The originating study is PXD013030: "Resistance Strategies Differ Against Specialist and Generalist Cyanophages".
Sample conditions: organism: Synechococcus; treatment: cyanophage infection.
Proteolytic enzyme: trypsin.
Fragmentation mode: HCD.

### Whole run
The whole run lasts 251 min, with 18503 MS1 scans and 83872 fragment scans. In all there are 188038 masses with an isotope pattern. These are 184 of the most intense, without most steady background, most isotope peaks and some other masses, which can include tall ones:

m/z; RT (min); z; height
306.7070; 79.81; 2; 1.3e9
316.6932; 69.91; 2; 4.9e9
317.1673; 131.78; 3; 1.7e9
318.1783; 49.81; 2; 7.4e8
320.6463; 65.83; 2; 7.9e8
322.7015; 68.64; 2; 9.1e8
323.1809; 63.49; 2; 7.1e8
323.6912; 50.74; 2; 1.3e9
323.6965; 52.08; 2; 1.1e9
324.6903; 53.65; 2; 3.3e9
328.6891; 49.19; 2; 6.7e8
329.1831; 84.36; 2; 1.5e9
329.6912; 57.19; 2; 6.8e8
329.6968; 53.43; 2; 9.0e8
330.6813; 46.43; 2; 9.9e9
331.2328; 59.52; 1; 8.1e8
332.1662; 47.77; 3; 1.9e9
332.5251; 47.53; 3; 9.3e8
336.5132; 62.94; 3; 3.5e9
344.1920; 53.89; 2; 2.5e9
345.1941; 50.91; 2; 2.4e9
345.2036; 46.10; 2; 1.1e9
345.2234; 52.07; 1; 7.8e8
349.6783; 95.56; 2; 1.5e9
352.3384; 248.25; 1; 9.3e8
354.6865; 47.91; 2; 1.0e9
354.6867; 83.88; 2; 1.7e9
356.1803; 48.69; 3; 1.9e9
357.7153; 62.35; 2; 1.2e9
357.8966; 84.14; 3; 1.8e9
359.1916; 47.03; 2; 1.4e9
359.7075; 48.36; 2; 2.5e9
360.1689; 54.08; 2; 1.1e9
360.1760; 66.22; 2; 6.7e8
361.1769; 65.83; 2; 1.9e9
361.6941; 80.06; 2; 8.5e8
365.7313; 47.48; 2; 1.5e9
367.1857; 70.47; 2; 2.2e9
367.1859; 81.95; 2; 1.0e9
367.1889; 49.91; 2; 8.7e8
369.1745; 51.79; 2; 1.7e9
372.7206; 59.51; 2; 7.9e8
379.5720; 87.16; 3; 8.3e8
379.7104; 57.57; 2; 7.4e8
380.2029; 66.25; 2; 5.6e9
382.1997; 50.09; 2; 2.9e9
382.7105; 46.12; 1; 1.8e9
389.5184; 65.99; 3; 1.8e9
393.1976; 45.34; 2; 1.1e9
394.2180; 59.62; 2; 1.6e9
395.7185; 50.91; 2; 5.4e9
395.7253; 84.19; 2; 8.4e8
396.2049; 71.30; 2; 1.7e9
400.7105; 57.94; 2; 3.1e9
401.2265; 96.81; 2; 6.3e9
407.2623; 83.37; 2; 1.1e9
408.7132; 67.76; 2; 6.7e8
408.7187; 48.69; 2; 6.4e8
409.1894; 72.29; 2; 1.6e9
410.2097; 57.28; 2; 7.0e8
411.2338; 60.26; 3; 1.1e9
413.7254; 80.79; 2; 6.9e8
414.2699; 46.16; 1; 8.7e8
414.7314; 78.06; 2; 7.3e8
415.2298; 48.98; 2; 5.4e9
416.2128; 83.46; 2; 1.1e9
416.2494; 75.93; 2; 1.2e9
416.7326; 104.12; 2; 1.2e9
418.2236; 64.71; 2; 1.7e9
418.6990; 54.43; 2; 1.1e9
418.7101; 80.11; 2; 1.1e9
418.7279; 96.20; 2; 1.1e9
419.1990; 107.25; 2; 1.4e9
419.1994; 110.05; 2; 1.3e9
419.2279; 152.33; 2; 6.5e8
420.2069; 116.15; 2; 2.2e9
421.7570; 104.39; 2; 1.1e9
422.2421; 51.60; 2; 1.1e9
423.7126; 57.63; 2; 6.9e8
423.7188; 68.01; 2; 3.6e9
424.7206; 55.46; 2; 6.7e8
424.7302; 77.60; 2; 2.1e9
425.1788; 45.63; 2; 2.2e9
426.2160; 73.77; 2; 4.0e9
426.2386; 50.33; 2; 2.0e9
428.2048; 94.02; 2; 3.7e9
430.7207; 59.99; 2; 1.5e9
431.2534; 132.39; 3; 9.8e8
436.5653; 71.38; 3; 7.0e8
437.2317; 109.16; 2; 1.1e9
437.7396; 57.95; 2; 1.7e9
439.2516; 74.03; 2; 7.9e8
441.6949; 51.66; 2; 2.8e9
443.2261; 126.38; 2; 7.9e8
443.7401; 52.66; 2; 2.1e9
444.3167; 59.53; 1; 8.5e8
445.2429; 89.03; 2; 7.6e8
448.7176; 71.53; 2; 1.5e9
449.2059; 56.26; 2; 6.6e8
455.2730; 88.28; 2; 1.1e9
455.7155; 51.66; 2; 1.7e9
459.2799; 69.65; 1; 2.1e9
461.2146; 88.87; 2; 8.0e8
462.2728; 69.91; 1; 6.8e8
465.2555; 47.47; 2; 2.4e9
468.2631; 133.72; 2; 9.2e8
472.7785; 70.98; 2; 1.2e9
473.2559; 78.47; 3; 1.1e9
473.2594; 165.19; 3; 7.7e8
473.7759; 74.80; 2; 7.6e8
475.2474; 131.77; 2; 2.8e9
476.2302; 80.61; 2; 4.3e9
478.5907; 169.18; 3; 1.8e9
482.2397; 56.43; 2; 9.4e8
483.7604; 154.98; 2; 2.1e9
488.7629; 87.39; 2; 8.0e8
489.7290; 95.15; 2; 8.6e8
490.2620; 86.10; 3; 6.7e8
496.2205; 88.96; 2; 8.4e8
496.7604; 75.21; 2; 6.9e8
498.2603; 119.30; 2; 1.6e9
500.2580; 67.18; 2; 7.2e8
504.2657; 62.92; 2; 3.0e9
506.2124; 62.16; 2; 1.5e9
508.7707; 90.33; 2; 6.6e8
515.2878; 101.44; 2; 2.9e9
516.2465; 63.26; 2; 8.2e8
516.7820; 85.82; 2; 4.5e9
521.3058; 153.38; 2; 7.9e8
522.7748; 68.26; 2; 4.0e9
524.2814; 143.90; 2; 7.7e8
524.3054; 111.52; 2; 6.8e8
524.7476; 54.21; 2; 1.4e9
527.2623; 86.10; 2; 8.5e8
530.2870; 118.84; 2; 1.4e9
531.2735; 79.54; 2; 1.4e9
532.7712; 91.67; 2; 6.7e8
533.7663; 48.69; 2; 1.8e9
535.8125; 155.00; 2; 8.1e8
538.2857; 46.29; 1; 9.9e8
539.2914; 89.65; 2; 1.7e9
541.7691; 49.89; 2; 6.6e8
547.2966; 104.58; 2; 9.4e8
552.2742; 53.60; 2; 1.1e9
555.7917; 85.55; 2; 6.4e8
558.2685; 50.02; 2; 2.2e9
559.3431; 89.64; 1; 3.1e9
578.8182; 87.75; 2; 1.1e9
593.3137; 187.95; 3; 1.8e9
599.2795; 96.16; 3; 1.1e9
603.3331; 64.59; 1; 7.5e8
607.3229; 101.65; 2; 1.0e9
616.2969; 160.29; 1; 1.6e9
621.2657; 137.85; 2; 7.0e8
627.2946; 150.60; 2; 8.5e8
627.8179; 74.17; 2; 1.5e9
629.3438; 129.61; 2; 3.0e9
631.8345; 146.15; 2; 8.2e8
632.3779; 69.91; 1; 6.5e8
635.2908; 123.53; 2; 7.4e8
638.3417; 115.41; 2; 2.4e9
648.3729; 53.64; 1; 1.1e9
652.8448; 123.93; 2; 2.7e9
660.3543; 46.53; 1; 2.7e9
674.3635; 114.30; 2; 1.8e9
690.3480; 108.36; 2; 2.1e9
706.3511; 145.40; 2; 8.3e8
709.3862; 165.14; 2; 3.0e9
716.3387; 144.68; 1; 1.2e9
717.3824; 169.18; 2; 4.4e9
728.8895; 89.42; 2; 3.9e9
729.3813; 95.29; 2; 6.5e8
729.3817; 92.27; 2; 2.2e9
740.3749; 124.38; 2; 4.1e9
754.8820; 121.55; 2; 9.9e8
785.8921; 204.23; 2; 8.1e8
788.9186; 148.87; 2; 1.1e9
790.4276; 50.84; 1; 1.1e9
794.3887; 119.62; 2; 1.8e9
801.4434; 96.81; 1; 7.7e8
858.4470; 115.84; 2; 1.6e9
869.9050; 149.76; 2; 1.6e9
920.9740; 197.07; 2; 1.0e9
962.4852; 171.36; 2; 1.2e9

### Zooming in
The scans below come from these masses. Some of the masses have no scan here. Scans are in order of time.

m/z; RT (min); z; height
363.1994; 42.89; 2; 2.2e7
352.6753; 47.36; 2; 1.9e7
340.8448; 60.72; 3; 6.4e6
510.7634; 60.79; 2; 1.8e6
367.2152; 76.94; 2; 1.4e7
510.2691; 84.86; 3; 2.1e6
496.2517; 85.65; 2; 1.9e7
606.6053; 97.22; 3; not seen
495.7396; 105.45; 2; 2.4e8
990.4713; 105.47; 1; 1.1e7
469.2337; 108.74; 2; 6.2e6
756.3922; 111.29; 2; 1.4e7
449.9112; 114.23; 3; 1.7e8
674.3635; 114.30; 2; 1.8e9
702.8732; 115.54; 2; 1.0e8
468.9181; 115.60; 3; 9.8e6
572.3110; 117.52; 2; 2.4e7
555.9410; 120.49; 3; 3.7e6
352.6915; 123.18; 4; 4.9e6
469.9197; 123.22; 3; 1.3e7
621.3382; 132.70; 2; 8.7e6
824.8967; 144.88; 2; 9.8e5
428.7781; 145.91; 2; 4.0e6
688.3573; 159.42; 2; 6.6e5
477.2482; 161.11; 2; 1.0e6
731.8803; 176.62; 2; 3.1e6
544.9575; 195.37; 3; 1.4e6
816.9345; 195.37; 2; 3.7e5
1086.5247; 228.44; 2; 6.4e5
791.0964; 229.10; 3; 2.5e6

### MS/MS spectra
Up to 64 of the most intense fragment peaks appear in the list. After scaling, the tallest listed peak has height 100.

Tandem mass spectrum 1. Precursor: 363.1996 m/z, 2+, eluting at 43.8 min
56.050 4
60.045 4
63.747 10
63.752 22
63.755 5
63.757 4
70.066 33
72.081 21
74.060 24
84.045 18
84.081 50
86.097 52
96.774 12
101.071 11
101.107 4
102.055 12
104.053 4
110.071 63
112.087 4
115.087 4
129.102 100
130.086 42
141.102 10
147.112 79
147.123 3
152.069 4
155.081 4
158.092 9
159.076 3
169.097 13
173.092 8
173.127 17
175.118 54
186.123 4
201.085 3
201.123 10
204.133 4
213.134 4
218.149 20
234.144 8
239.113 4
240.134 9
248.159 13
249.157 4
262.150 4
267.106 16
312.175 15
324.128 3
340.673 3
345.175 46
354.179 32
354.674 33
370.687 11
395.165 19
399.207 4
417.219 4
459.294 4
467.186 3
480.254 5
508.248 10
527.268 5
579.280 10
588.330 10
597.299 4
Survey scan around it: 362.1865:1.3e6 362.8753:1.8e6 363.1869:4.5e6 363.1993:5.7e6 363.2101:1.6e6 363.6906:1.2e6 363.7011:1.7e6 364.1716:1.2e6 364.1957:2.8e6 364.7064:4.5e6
Rank 1: HEGAIAK
Conf.: almost certain, 98%
Assigned peaks:
129.102	y1-H2O
147.112	y1
110.071	imm. H
86.097	imm. L/I
84.081	imm. K-NH3
130.086	y1-NH3
218.149	y2
395.165	b4
84.045	imm. E-H2O
267.106	b2
102.055	imm. E
508.248	b5
201.123	y2-NH3
588.330	y6
579.280	b6
480.254	a5
239.113	a2
459.294	y5
101.107	imm. K
324.128	b3

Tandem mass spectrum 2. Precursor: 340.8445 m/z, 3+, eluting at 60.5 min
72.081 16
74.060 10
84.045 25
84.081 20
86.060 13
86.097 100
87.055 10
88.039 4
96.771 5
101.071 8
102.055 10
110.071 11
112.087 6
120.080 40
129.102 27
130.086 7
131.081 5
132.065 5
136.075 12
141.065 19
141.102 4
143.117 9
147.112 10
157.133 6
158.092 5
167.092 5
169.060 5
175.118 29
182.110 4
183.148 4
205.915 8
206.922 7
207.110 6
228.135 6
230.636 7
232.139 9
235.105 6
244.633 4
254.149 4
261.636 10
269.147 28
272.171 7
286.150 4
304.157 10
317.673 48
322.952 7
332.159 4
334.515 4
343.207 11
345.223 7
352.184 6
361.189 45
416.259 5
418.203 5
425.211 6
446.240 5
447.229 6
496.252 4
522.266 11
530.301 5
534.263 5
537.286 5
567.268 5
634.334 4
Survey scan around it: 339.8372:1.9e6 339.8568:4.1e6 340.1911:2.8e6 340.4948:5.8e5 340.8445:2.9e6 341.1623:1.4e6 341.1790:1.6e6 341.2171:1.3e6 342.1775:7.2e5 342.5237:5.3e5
Rank 1: EGLSPH[Carbamidomethyl]APR
Conf.: highly likely, 90%
Assigned peaks:
86.097	imm. L/I
317.673	y5 2+
361.189	y6 2+
175.118	y1
269.147	y4 2+
84.045	imm. E-H2O
343.207	y3
110.071	imm. H
102.055	a1
272.171	y2
352.184	y6-H2O 2+
112.087	imm. R-NH3
169.060	b2-H2O
446.240	y8 2+
537.286	y4
158.092	y1-NH3
634.334	y5

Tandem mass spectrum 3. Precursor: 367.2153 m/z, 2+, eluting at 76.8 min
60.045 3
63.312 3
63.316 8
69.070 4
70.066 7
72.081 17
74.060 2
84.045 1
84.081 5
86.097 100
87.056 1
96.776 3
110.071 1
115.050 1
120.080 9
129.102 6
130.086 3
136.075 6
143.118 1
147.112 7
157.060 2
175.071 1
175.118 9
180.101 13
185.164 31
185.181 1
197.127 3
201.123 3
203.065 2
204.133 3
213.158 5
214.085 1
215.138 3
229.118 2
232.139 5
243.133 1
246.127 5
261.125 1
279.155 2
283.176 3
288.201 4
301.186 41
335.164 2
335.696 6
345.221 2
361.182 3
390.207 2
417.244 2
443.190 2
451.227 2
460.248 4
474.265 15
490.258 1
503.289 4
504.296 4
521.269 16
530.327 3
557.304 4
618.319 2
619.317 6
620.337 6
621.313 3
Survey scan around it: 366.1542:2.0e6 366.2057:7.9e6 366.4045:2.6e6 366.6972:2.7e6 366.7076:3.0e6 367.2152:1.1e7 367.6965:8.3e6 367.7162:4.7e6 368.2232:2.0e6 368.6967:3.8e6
Rank 1: IVGYPGK
Conf.: almost certain, 98%
Assigned peaks:
86.097	imm. L/I
301.186	y3
185.164	a2
72.081	imm. V
521.269	y5
147.112	y1
70.066	imm. P
620.337	y6
129.102	y1-H2O
136.075	imm. Y
213.158	b2
84.081	imm. K-NH3
204.133	y2
283.176	y3-H2O
130.086	y1-NH3

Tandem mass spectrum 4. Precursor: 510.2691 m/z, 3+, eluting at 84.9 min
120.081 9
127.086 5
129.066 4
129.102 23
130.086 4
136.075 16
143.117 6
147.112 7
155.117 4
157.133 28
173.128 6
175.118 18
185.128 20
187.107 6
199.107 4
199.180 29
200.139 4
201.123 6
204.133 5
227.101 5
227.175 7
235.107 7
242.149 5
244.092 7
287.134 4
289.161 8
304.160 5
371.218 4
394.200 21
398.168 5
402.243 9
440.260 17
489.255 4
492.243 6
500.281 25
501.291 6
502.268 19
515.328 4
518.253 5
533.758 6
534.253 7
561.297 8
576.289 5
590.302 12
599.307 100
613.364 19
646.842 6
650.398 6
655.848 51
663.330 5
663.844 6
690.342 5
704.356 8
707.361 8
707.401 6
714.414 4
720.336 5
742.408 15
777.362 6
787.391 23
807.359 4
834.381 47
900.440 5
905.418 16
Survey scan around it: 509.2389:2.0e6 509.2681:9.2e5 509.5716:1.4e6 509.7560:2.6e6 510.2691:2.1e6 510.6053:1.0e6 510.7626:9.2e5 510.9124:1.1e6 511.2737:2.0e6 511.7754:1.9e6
Rank 1: RTLEIEPENQTAK
Conf.: almost certain, 99%
Assigned peaks:
500.281	b4
129.102	y1-H2O
787.391	y7
394.200	y7 2+
613.364	b5
742.408	b6
561.297	y5
147.112	y1
201.123	y2-NH3
690.342	y6
130.086	y1-NH3
714.414	a6
200.139	y2-H2O

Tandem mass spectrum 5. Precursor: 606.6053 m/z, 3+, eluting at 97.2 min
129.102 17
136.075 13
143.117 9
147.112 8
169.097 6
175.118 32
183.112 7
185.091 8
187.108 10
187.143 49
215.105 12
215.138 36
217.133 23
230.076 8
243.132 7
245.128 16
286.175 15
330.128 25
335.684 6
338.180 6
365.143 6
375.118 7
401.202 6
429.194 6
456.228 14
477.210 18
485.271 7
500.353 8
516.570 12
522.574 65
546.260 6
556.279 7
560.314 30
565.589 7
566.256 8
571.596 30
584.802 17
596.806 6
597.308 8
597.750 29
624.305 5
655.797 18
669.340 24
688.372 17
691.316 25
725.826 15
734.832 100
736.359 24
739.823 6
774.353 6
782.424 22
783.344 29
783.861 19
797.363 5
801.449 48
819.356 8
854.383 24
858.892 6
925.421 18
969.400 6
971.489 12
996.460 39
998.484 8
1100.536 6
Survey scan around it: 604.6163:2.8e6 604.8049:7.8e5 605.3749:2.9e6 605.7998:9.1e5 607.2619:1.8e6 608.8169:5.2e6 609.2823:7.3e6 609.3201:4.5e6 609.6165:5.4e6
Rank 1: unassigned

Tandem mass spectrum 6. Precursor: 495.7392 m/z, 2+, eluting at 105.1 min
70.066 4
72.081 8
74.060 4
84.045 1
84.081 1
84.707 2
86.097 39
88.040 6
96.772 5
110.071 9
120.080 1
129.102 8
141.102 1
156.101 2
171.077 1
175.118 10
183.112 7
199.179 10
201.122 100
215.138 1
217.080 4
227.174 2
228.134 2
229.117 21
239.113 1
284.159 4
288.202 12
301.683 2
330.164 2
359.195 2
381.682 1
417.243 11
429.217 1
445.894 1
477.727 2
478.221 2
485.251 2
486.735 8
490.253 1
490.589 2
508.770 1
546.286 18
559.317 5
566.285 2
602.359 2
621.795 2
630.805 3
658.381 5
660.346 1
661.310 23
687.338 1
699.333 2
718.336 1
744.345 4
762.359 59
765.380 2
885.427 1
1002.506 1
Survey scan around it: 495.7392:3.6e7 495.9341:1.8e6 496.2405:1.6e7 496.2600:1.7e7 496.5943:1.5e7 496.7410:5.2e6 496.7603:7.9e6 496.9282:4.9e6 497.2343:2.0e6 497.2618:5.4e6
Rank 1: DLTDEELR
Conf.: almost certain, 99%
Assigned peaks:
201.122	a2
762.359	y6
86.097	imm. L/I
661.310	y5
229.117	b2
546.286	y4
288.202	y2
417.243	y3
175.118	y1
486.735	prec-H2O 2+
88.040	a1
74.060	imm. T
217.080	int. TD
744.345	y6-H2O
330.164	b3
429.217	y7-H2O 2+
215.138	int. LT
84.045	imm. E-H2O
381.682	y6 2+

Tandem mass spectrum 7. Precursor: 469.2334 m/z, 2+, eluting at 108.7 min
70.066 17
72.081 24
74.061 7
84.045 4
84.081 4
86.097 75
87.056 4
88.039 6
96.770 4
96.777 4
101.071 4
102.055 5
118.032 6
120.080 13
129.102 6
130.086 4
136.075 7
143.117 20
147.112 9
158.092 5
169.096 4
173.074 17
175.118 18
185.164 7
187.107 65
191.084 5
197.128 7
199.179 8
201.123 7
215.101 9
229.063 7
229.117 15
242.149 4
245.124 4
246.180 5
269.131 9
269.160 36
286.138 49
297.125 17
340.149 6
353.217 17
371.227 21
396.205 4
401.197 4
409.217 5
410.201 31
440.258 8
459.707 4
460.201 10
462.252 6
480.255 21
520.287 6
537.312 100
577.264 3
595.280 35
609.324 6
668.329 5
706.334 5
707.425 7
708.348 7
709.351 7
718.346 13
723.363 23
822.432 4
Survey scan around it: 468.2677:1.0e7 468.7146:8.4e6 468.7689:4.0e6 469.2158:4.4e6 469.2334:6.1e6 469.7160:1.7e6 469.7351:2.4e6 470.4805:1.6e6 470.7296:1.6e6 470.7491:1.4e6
Rank 1: DVNFSEVK
Conf.: almost certain, 99%
Assigned peaks:
187.107	a2
72.081	imm. V
723.363	y6
120.080	imm. F
215.101	b2
147.112	y1
88.039	a1
609.324	y5
462.252	y4
129.102	y1-H2O
706.334	y6-NH3
246.180	y2
102.055	imm. E
84.045	imm. E-H2O
84.081	imm. K-NH3
87.056	imm. N
130.086	y1-NH3
822.432	y7

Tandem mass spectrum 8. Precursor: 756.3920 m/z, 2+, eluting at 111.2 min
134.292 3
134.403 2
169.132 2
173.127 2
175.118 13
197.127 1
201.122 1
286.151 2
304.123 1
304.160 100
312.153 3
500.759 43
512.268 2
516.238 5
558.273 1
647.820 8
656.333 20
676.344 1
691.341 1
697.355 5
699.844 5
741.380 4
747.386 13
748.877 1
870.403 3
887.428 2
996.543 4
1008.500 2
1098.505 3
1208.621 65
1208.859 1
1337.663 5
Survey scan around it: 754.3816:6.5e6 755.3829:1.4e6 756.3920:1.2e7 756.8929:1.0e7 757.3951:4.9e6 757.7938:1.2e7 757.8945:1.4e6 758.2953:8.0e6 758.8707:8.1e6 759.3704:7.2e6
Rank 1: ISPVDLGASRPDER
Conf.: almost certain, 99%
Assigned peaks:
304.160	y2
1208.621	b12
500.759	y9 2+
656.333	y12 2+
175.118	y1
747.386	prec-H2O 2+
647.820	y12-NH3 2+
516.238	y4
699.844	y13 2+
1337.663	b13
996.543	b10
870.403	y8-NH3
1098.505	y10-NH3
312.153	int. PVD
173.127	a2
169.132	int. PV-CO
887.428	y8
512.268	b5
286.151	y2-H2O
201.122	b2
197.127	int. PV
558.273	y10 2+
691.341	y13-NH3 2+

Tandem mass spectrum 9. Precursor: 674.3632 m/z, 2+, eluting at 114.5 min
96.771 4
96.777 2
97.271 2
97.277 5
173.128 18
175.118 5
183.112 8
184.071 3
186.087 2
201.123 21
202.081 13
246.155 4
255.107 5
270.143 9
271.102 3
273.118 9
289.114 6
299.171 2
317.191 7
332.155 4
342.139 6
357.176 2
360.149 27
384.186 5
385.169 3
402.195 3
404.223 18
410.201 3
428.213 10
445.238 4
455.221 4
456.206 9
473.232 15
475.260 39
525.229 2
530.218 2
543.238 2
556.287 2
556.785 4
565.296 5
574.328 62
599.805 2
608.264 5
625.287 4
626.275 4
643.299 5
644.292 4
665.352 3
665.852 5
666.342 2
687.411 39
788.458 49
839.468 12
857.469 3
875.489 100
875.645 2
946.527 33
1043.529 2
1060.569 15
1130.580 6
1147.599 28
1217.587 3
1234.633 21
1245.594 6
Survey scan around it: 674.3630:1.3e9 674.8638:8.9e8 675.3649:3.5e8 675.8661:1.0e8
Rank 1: ISSNASTIVASAAR
Conf.: almost certain, 99%
Assigned peaks:
875.489	y9
574.328	y6
788.458	y8
475.260	y5
687.411	y7
946.527	y10
1147.599	y12
360.149	int. SSNA
1234.633	y13
201.123	b2
404.223	y4
173.128	a2
473.232	b5
1060.569	y11
202.081	int. SN
456.206	b5-NH3
273.118	int. SNA
270.143	b3-H2O
183.112	b2-H2O
317.191	y3
289.114	int. SSN
1130.580	y12-NH3
175.118	y1
665.852	prec-NH3 2+
643.299	b7-H2O
565.296	y12-H2O 2+
384.186	b4-H2O
255.107	int. SNA-H2O
455.221	b5-H2O
246.155	y2
445.238	a5
385.169	b4-NH3
271.102	int. SSN-H2O
665.352	prec-H2O 2+
402.195	b4
184.071	int. SN-H2O
543.238	b6-NH3
186.087	int. NA

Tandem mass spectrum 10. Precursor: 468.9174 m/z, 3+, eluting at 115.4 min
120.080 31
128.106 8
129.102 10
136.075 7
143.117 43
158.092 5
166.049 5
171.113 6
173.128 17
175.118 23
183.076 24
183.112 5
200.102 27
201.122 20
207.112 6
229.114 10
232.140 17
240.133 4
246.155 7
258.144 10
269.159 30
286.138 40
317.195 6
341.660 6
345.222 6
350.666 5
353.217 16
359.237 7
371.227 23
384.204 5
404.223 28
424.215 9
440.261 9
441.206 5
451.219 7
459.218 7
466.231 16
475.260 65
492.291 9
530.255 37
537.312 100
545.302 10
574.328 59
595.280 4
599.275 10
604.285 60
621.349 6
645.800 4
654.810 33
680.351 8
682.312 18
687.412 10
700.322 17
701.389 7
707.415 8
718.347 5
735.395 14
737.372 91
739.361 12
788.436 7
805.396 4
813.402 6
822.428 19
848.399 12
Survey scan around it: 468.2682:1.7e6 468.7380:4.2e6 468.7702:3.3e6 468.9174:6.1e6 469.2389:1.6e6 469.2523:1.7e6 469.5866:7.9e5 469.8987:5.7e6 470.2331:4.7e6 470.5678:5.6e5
Compared with scan 9, the neutral mass is about 57.02 Da heavier. The peaks in common include scan 9's y1, y2, y3, y4, y5, y6 and y7. Shifted by that mass: that scan's b2 to 258.144, b4 to 459.218, b5 to 530.255.
Rank 1: [Carbamidomethyl]-ISSNASTIVASAAR
Conf.: highly likely, 85%
Assigned peaks:
475.260	y5
574.328	y6
143.117	a1
530.255	b5
404.223	y4
175.118	y1
371.227	int. IVAS
700.322	b7-H2O
258.144	b2
599.275	b6-H2O
687.412	y7
459.218	b4
246.155	y2
813.402	b8-H2O
317.195	y3
171.113	b1
441.206	b4-H2O
158.092	y1-NH3
240.133	b2-H2O

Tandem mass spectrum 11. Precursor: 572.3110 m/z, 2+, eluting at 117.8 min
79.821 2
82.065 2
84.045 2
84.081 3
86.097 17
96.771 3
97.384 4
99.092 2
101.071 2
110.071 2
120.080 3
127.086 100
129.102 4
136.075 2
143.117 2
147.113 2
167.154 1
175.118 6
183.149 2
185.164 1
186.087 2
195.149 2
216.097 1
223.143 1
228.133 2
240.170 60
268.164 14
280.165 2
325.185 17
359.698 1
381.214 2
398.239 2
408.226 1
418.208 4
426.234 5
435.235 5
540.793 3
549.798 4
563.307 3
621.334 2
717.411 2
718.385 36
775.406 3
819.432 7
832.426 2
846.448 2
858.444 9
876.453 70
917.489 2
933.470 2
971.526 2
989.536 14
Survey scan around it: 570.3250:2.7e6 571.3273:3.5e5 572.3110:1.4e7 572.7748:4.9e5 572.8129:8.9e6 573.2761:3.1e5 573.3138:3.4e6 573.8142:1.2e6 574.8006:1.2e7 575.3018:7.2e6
Rank 1: [Carbamidomethyl]-PIGTPSVPYR
Conf.: highly likely, 85%
Assigned peaks:
127.086	a1
876.453	y8
240.170	a2
718.385	y6
325.185	b3
86.097	imm. L/I
268.164	b2
989.536	y9
858.444	y8-H2O
819.432	y7
175.118	y1
435.235	y3
426.234	b4
418.208	y3-NH3
563.307	prec-H2O 2+
971.526	y9-H2O
381.214	int. PSVP
136.075	imm. Y
621.334	y5
398.239	a4
359.698	y6 2+
408.226	b4-H2O

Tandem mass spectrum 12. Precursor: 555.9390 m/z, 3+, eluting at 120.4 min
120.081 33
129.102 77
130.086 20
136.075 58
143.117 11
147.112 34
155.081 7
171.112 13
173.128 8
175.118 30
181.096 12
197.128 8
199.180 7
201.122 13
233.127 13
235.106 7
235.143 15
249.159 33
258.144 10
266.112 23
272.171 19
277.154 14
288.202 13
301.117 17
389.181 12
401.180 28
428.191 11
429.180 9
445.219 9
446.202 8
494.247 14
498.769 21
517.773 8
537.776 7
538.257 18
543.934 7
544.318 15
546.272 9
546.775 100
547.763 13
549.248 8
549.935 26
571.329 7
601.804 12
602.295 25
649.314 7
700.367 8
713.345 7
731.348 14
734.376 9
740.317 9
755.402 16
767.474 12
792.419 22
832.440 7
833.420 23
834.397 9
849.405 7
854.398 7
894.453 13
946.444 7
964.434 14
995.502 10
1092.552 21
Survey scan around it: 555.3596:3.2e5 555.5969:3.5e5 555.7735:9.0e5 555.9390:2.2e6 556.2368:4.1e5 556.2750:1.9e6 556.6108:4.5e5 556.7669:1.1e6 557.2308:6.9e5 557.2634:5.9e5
Rank 1: QGPYQPTEDKDFLK
Conf.: highly likely, 90%
Assigned peaks:
546.775	y9 2+
129.102	y1-H2O
136.075	imm. Y
147.112	y1
120.081	imm. F
549.935	prec-H2O 3+
602.295	y10-NH3 2+
266.112	b3-NH3
1092.552	y9
130.086	y1-NH3
494.247	y12 3+
894.453	y7
389.181	int. PYQ
601.804	y10-H2O 2+
428.191	b4-H2O
995.502	y8
429.180	b4-NH3
446.202	b4
537.776	y9-H2O 2+

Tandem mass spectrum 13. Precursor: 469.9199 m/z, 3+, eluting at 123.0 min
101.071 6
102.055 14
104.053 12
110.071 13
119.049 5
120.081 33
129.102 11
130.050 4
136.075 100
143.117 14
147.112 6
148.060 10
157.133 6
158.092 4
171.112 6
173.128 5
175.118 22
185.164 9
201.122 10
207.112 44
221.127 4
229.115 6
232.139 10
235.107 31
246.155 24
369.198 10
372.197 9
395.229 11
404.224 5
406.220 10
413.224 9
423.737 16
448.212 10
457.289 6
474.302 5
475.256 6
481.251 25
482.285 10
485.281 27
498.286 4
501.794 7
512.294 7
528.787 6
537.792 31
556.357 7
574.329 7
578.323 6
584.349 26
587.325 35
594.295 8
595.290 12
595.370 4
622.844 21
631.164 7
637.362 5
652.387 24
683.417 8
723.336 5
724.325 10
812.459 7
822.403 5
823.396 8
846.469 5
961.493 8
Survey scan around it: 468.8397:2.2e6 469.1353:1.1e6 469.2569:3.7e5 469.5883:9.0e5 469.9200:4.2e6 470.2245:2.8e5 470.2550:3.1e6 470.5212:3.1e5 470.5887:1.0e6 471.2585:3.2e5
Rank 1: YAVLDGHGLLHGR
Conf.: almost certain, 99%
Assigned peaks:
136.075	imm. Y
207.112	a2
587.325	y11 2+
537.792	y10 2+
235.107	b2
481.251	y9 2+
652.387	y6
175.118	y1
622.844	y12 2+
423.737	y8 2+
143.117	int. AV-CO
110.071	imm. H
395.229	y7 2+
369.198	y3
232.139	y2
201.122	int. LD-CO
482.285	y4
961.493	y9
229.115	int. LD
528.787	y10-H2O 2+
171.112	int. AV
578.323	y11-H2O 2+
846.469	y8
158.092	y1-NH3
595.370	y5

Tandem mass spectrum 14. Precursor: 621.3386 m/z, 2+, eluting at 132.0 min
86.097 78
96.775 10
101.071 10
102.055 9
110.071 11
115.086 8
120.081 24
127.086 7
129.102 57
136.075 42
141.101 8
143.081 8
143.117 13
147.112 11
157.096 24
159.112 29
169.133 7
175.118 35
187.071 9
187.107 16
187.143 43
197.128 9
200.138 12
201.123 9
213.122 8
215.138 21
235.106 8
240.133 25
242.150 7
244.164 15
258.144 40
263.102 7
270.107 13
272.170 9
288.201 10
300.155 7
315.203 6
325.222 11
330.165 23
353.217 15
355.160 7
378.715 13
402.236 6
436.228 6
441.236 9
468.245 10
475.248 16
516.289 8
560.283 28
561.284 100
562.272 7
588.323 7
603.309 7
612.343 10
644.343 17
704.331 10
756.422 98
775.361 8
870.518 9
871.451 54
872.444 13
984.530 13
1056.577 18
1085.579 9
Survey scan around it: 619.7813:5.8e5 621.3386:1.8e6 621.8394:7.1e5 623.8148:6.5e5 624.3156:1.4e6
Rank 1: GVTIDPGSLSAPK
Conf.: almost certain, 99%
Assigned peaks:
756.422	y8
86.097	imm. L/I
129.102	a2
871.451	y9
187.143	int. TI-CO
258.144	b3
240.133	b3-H2O
157.096	b2
330.165	int. TID
215.138	int. TI
353.217	b4-H2O
244.164	y2
378.715	y8 2+
984.530	y10
270.107	int. DPG
147.112	y1
468.245	b5-H2O
1085.579	y11
197.128	int. TI-H2O
201.123	int. VT
402.236	y4
436.228	y9 2+
315.203	y3
Further peaks fit a co-eluting peptide: SVGELLQNQVR/2 at m/z 621.84, with y1 175.118, b2 187.107, y4 516.289, y5 644.343, y7 870.518, y9 1056.577

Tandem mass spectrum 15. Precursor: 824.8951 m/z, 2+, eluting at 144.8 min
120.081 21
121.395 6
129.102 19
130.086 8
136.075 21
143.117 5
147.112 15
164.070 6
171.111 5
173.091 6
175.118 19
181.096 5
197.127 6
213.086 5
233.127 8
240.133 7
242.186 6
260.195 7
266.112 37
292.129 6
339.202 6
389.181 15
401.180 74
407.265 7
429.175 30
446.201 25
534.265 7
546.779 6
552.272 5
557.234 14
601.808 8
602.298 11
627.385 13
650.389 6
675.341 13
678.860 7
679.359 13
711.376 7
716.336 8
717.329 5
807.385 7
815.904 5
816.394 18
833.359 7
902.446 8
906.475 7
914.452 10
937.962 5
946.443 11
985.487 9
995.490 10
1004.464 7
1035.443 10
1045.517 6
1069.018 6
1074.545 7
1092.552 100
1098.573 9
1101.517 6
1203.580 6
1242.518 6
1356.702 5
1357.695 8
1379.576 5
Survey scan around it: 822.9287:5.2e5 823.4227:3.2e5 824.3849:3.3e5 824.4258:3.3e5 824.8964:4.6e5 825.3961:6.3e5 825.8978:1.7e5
Compared with scan 12, the neutral mass is about 17.02 Da lighter. The peaks in common include scan 12's y1, y8, y9 and y9 2+. Moved by the same mass: scan 12's b4 to 429.175.
Rank 1: [Gln->pyro-Glu]-QGPYQPTEDKDFLK
Conf.: almost certain, 99%
Assigned peaks:
1092.552	y9
401.180	a4
266.112	b3
429.175	b4
446.201	int. GPYQ
136.075	imm. Y
120.081	imm. F
129.102	y1-H2O
389.181	int. PYQ
147.112	y1
557.234	b5
602.298	y10-NH3 2+
995.490	y8
130.086	y1-NH3
601.808	y10-H2O 2+
1074.545	y9-H2O
407.265	y3
260.195	y2
650.389	y5
292.129	int. YQ
242.186	y2-H2O
1203.580	y10-NH3
546.779	y9 2+
1242.518	b11

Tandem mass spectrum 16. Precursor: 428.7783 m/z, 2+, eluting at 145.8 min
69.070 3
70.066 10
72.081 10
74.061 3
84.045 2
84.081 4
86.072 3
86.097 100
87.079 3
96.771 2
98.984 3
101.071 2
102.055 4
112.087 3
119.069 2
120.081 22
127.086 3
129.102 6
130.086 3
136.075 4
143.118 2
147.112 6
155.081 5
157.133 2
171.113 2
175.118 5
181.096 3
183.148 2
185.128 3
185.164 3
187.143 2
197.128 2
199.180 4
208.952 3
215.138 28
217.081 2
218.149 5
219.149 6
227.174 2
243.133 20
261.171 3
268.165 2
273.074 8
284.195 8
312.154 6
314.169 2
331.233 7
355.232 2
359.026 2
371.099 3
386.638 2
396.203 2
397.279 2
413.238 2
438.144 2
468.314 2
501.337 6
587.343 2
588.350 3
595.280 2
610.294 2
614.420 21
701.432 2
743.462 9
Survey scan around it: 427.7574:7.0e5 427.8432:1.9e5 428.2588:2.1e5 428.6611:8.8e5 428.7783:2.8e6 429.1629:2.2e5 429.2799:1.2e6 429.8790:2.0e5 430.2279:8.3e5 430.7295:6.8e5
Rank 1: IELAVLAK
Conf.: almost certain, 99%
Assigned peaks:
86.097	imm. L/I
215.138	a2
614.420	y6
243.133	b2
72.081	imm. V
743.462	y7
284.195	int. LAV
331.233	y3
501.337	y5
129.102	y1-H2O
147.112	y1
218.149	y2
102.055	imm. E
84.081	imm. K-NH3
185.128	int. LA
130.086	y1-NH3
355.232	int. AVLA
84.045	imm. E-H2O
143.118	int. AV-CO
413.238	int. ELAV
157.133	int. LA-CO
171.113	int. AV
314.169	int. ELA
397.279	int. LAVL

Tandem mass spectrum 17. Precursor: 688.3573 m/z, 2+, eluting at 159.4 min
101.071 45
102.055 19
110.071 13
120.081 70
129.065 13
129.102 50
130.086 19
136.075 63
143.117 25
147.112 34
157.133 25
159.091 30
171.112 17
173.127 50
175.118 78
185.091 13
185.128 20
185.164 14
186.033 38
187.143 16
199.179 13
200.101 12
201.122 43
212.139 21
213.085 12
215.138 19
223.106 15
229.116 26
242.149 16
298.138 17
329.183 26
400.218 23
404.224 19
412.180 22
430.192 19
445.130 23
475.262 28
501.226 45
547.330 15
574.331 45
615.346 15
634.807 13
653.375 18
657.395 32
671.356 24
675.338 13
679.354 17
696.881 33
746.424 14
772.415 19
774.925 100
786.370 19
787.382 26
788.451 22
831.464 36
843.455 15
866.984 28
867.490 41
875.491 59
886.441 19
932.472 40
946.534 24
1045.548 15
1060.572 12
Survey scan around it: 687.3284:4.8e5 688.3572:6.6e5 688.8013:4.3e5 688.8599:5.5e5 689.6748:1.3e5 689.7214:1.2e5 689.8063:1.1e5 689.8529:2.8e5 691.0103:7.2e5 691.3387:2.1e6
Against scan 9, the neutral mass is about 27.99 Da heavier. Shared peaks include that scan's y1, y4, y5, y6, y9, y10 and y11. Moved by the same mass: scan 9's b2 to 229.116, b4 to 430.192, b5 to 501.226.
Rank 1: [Formyl]-ISSNASTIVASAAR
Conf.: about even, 55%
Runners-up: ISS[Formyl]NASTIVASAAR - less likely, 25%; IS[Formyl]SNASTIVASAAR - less likely, 10%
Assigned peaks (top candidate):
175.118	y1
875.491	y9
574.331	y6
501.226	b5
201.122	a2
475.262	y5
329.183	int. VASA
229.116	b2
946.534	y10
412.180	b4-H2O
430.192	b4
404.224	y4
298.138	b3-H2O
679.354	prec-H2O 2+
1060.572	y11

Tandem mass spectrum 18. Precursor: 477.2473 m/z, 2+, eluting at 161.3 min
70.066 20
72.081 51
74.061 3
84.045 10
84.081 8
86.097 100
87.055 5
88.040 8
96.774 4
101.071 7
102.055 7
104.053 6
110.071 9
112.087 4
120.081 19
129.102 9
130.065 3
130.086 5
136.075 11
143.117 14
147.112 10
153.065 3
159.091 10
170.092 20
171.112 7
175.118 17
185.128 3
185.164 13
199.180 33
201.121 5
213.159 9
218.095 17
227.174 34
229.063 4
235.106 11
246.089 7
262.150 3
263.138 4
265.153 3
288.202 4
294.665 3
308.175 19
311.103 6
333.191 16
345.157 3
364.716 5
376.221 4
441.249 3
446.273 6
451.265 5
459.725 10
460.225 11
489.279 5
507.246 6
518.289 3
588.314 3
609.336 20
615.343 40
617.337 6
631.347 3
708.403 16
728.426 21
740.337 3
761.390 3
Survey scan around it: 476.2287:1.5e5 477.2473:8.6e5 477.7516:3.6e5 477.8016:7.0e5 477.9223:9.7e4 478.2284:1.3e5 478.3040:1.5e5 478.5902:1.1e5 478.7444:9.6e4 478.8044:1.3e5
Rank 1: NMVYLWK
Conf.: more likely than not, 80%
Assigned peaks:
86.097	imm. L/I
72.081	imm. V
609.336	y4
218.095	a2
333.191	y2
708.403	y5
136.075	imm. Y
147.112	y1
159.091	imm. W
129.102	y1-H2O
84.081	imm. K-NH3
246.089	b2
446.273	y3
104.053	imm. M
87.055	a1
130.086	y1-NH3
229.063	b2-NH3
376.221	int. VYL
345.157	b3

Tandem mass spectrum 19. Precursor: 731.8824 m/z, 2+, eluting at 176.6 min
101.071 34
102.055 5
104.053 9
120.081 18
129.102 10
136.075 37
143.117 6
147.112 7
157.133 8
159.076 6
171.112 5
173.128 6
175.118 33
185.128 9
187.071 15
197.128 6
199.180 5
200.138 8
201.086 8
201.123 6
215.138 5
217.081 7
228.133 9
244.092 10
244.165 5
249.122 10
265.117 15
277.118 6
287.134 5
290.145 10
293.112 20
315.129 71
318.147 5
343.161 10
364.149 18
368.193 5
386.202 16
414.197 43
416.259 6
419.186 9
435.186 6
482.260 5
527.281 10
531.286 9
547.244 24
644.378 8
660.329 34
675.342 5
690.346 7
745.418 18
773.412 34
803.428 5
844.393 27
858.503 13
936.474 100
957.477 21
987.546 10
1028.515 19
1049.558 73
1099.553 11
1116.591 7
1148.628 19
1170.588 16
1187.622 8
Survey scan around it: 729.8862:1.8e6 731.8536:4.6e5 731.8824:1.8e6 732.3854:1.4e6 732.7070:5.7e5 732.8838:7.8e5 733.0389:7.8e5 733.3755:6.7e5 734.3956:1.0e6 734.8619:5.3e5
Rank 1: ADQVIYLLQEDR
Conf.: almost certain, 99%
Assigned peaks:
936.474	y7
1049.558	y8
315.129	b3
414.197	b4
136.075	imm. Y
660.329	y5
773.412	y6
101.071	imm. Q
175.118	y1
547.244	y4
1148.628	y9
386.202	a4
187.071	b2
244.092	int. DQ
343.161	int. DQV
290.145	y2
527.281	b5
419.186	y3
228.133	int. QV
200.138	int. QV-CO
690.346	b6
159.076	a2
102.055	imm. E
287.134	a3
803.428	b7

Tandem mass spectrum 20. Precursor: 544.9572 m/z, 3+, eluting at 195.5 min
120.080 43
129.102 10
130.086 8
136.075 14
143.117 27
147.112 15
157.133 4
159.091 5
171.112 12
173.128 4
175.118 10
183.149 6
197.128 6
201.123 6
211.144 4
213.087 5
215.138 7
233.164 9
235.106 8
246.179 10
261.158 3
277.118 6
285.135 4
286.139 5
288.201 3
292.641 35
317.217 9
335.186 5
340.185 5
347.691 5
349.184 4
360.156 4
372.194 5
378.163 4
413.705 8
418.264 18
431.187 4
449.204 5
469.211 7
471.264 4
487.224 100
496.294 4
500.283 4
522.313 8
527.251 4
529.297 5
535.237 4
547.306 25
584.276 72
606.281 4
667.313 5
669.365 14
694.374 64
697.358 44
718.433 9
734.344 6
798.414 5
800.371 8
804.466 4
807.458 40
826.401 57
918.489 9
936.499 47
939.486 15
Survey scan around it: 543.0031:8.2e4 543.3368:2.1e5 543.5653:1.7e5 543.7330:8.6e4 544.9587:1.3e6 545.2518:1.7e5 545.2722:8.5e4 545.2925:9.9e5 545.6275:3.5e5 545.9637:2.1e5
Rank 1: RTGGDPLELFETAVK
Conf.: almost certain, 99%
Assigned peaks:
487.224	b5
584.276	b6
694.374	y6
826.401	b8
936.499	y8
697.358	b7
120.080	imm. F
807.458	y7
292.641	b6 2+
143.117	int. AV-CO
547.306	y5
418.264	y4
147.112	y1
939.486	b9
669.365	a7
171.112	int. AV
129.102	y1-H2O
246.179	y2
233.164	int. LF-CO
918.489	y8-H2O
317.217	y3
413.705	b8 2+
130.086	y1-NH3
469.211	b5-H2O
277.118	int. FE
201.123	y4-NH3 2+
183.149	int. PL-CO
340.185	int. PLE
529.297	y5-H2O
372.194	b4
347.691	y6 2+
213.087	int. DP
449.204	int. FETA
360.156	int. FET-H2O
349.184	b7 2+
211.144	int. PL
378.163	int. FET
261.158	int. LF

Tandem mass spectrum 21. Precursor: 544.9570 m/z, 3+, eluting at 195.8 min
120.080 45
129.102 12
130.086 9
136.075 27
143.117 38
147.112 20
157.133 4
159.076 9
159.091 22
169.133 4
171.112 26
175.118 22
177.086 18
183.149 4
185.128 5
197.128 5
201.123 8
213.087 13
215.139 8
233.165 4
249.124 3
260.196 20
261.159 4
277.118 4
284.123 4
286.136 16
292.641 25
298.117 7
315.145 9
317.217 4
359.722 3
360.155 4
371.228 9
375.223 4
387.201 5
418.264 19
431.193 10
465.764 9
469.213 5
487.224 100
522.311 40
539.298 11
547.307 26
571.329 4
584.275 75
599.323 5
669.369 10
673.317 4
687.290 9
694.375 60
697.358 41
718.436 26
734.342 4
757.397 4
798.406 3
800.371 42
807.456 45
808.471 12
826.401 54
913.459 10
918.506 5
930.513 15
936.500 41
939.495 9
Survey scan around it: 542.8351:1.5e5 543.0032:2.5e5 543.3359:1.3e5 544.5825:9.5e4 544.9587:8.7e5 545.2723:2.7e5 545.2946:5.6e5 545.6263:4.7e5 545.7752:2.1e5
The same precursor as scan 20 and at about the same time. The peaks in common include that scan's b8, y1, y3, y4, y5, y6, y7 and y8.
Rank 1: RTGGDPLELFETAVK
Conf.: almost certain, 99%
Assigned peaks:
487.224	b5
584.275	b6
694.375	y6
826.401	b8
120.080	imm. F
807.456	y7
697.358	b7
936.500	y8
143.117	int. AV-CO
547.307	y5
171.112	int. AV
292.641	b6 2+
147.112	y1
418.264	y4
213.087	int. DP
129.102	y1-H2O
669.369	a7
130.086	y1-NH3
159.076	int. TG
201.123	y4-NH3 2+
469.213	b5-H2O
277.118	int. FE
233.165	int. LF-CO
261.159	int. LF
317.217	y3
249.124	int. FE-CO
798.406	a8

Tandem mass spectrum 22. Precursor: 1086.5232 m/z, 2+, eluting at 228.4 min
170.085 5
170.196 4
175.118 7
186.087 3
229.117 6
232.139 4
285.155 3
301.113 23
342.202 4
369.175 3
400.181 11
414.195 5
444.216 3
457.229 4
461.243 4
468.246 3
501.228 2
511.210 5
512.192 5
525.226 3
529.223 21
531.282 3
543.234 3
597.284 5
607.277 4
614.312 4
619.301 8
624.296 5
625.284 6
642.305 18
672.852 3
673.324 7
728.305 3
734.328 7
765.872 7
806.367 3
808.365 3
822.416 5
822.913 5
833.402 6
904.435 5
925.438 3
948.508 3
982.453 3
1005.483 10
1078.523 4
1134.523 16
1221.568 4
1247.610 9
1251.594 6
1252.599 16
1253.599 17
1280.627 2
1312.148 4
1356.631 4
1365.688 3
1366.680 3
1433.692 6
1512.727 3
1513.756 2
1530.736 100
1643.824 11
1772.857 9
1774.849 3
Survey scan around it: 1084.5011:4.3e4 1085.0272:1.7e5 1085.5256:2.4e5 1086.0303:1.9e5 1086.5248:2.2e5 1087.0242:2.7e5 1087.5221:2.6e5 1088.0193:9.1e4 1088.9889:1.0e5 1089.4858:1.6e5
Rank 1: DGQVELPWLETAVDSEVER
Conf.: almost certain, 99%
Assigned peaks:
1530.736	y13
301.113	b3
529.223	b5
642.305	b6
1134.523	y10
1643.824	y14
400.181	b4
1005.483	y9
1247.610	y11
1772.857	y15
619.301	y5
734.328	y6
765.872	y13 2+
175.118	y1
625.284	b6-NH3
1251.594	b11-NH3
833.402	y7
229.117	int. VE
1433.692	y12
822.913	y14 2+ M+1
624.296	b6-H2O
904.435	y8
414.195	int. GQVE
511.210	b5-H2O
512.192	b5-NH3
822.416	y14 2+
342.202	int. VEL
614.312	a6
925.438	b8
285.155	int. GQV
186.087	int. GQ
1512.727	y13-H2O
501.228	a5

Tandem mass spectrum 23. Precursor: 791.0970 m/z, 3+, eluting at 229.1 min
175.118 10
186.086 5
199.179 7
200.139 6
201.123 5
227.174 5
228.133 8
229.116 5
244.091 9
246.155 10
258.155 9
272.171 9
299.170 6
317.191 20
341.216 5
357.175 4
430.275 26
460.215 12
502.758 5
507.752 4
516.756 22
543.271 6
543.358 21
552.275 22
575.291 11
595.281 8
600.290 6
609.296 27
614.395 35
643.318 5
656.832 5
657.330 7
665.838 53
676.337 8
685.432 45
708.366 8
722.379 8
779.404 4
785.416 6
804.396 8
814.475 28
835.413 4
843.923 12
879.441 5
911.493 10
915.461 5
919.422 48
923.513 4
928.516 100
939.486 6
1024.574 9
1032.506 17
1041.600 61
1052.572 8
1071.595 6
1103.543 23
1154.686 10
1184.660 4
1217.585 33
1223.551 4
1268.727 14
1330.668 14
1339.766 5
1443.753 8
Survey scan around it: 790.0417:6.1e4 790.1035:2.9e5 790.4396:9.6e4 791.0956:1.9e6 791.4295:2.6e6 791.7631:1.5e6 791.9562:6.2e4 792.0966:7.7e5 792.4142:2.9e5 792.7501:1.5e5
Rank 1: RTPGYTGADLANLLNEAAILAAR
Conf.: almost certain, 99%
Assigned peaks:
928.516	y9
1041.600	y10
665.838	b13 2+
919.422	b9
685.432	y7
614.395	y6
1217.585	b12
814.475	y8
609.296	b12 2+
430.275	y4
1103.543	b11
552.275	b11 2+
516.756	b10 2+
543.358	y5
317.191	y3
1032.506	b10
1330.668	b13
1268.727	y12
460.215	b9 2+
843.923	b16 2+
575.291	b5
175.118	y1
911.493	y9-NH3
246.155	y2
1154.686	y11
1024.574	y10-NH3
244.091	int. NE
258.155	b2
1443.753	b14
722.379	b14 2+
804.396	b8
228.133	int. NL
676.337	b6
657.330	b13-NH3 2+
199.179	int. LL-CO
785.416	prec-NH3 3+
543.271	b11-H2O 2+
600.290	b12-H2O 2+
200.139	int. NL-CO
299.170	int. LAN
227.174	int. LL
341.216	int. NLL
1339.766	y13
201.123	int. DL-CO
186.086	int. AN
656.832	b13-H2O 2+
879.441	b17 2+
229.116	int. DL
357.175	int. LNE
779.404	b15 2+
507.752	b10-H2O 2+
835.413	b16-NH3 2+

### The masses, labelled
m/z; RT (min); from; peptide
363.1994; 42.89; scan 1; HEGAIAK
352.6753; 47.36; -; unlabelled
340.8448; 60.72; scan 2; EGLSPH[Carbamidomethyl]APR
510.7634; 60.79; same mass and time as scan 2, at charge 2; EGLSPH[Carbamidomethyl]APR
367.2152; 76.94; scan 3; IVGYPGK
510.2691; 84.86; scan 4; RTLEIEPENQTAK
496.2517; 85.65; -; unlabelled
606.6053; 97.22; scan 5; unlabelled
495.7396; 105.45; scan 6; DLTDEELR
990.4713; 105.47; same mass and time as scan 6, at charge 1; DLTDEELR
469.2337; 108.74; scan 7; DVNFSEVK
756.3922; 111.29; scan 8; ISPVDLGASRPDER
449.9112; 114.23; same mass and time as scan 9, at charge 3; ISSNASTIVASAAR
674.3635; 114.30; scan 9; ISSNASTIVASAAR
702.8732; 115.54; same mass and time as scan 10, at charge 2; [Carbamidomethyl]-ISSNASTIVASAAR
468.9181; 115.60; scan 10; [Carbamidomethyl]-ISSNASTIVASAAR
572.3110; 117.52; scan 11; [Carbamidomethyl]-PIGTPSVPYR
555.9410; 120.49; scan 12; QGPYQPTEDKDFLK
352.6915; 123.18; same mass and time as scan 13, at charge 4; YAVLDGHGLLHGR
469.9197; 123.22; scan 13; YAVLDGHGLLHGR
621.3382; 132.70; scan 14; GVTIDPGSLSAPK
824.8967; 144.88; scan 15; [Gln->pyro-Glu]-QGPYQPTEDKDFLK
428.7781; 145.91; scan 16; IELAVLAK
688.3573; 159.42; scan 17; [Formyl]-ISSNASTIVASAAR (site uncertain)
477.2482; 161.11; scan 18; NMVYLWK (uncertain)
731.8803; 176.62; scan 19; ADQVIYLLQEDR
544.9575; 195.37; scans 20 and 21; RTGGDPLELFETAVK
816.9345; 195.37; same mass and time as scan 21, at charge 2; RTGGDPLELFETAVK
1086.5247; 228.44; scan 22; DGQVELPWLETAVDSEVER
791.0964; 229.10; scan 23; RTPGYTGADLANLLNEAAILAAR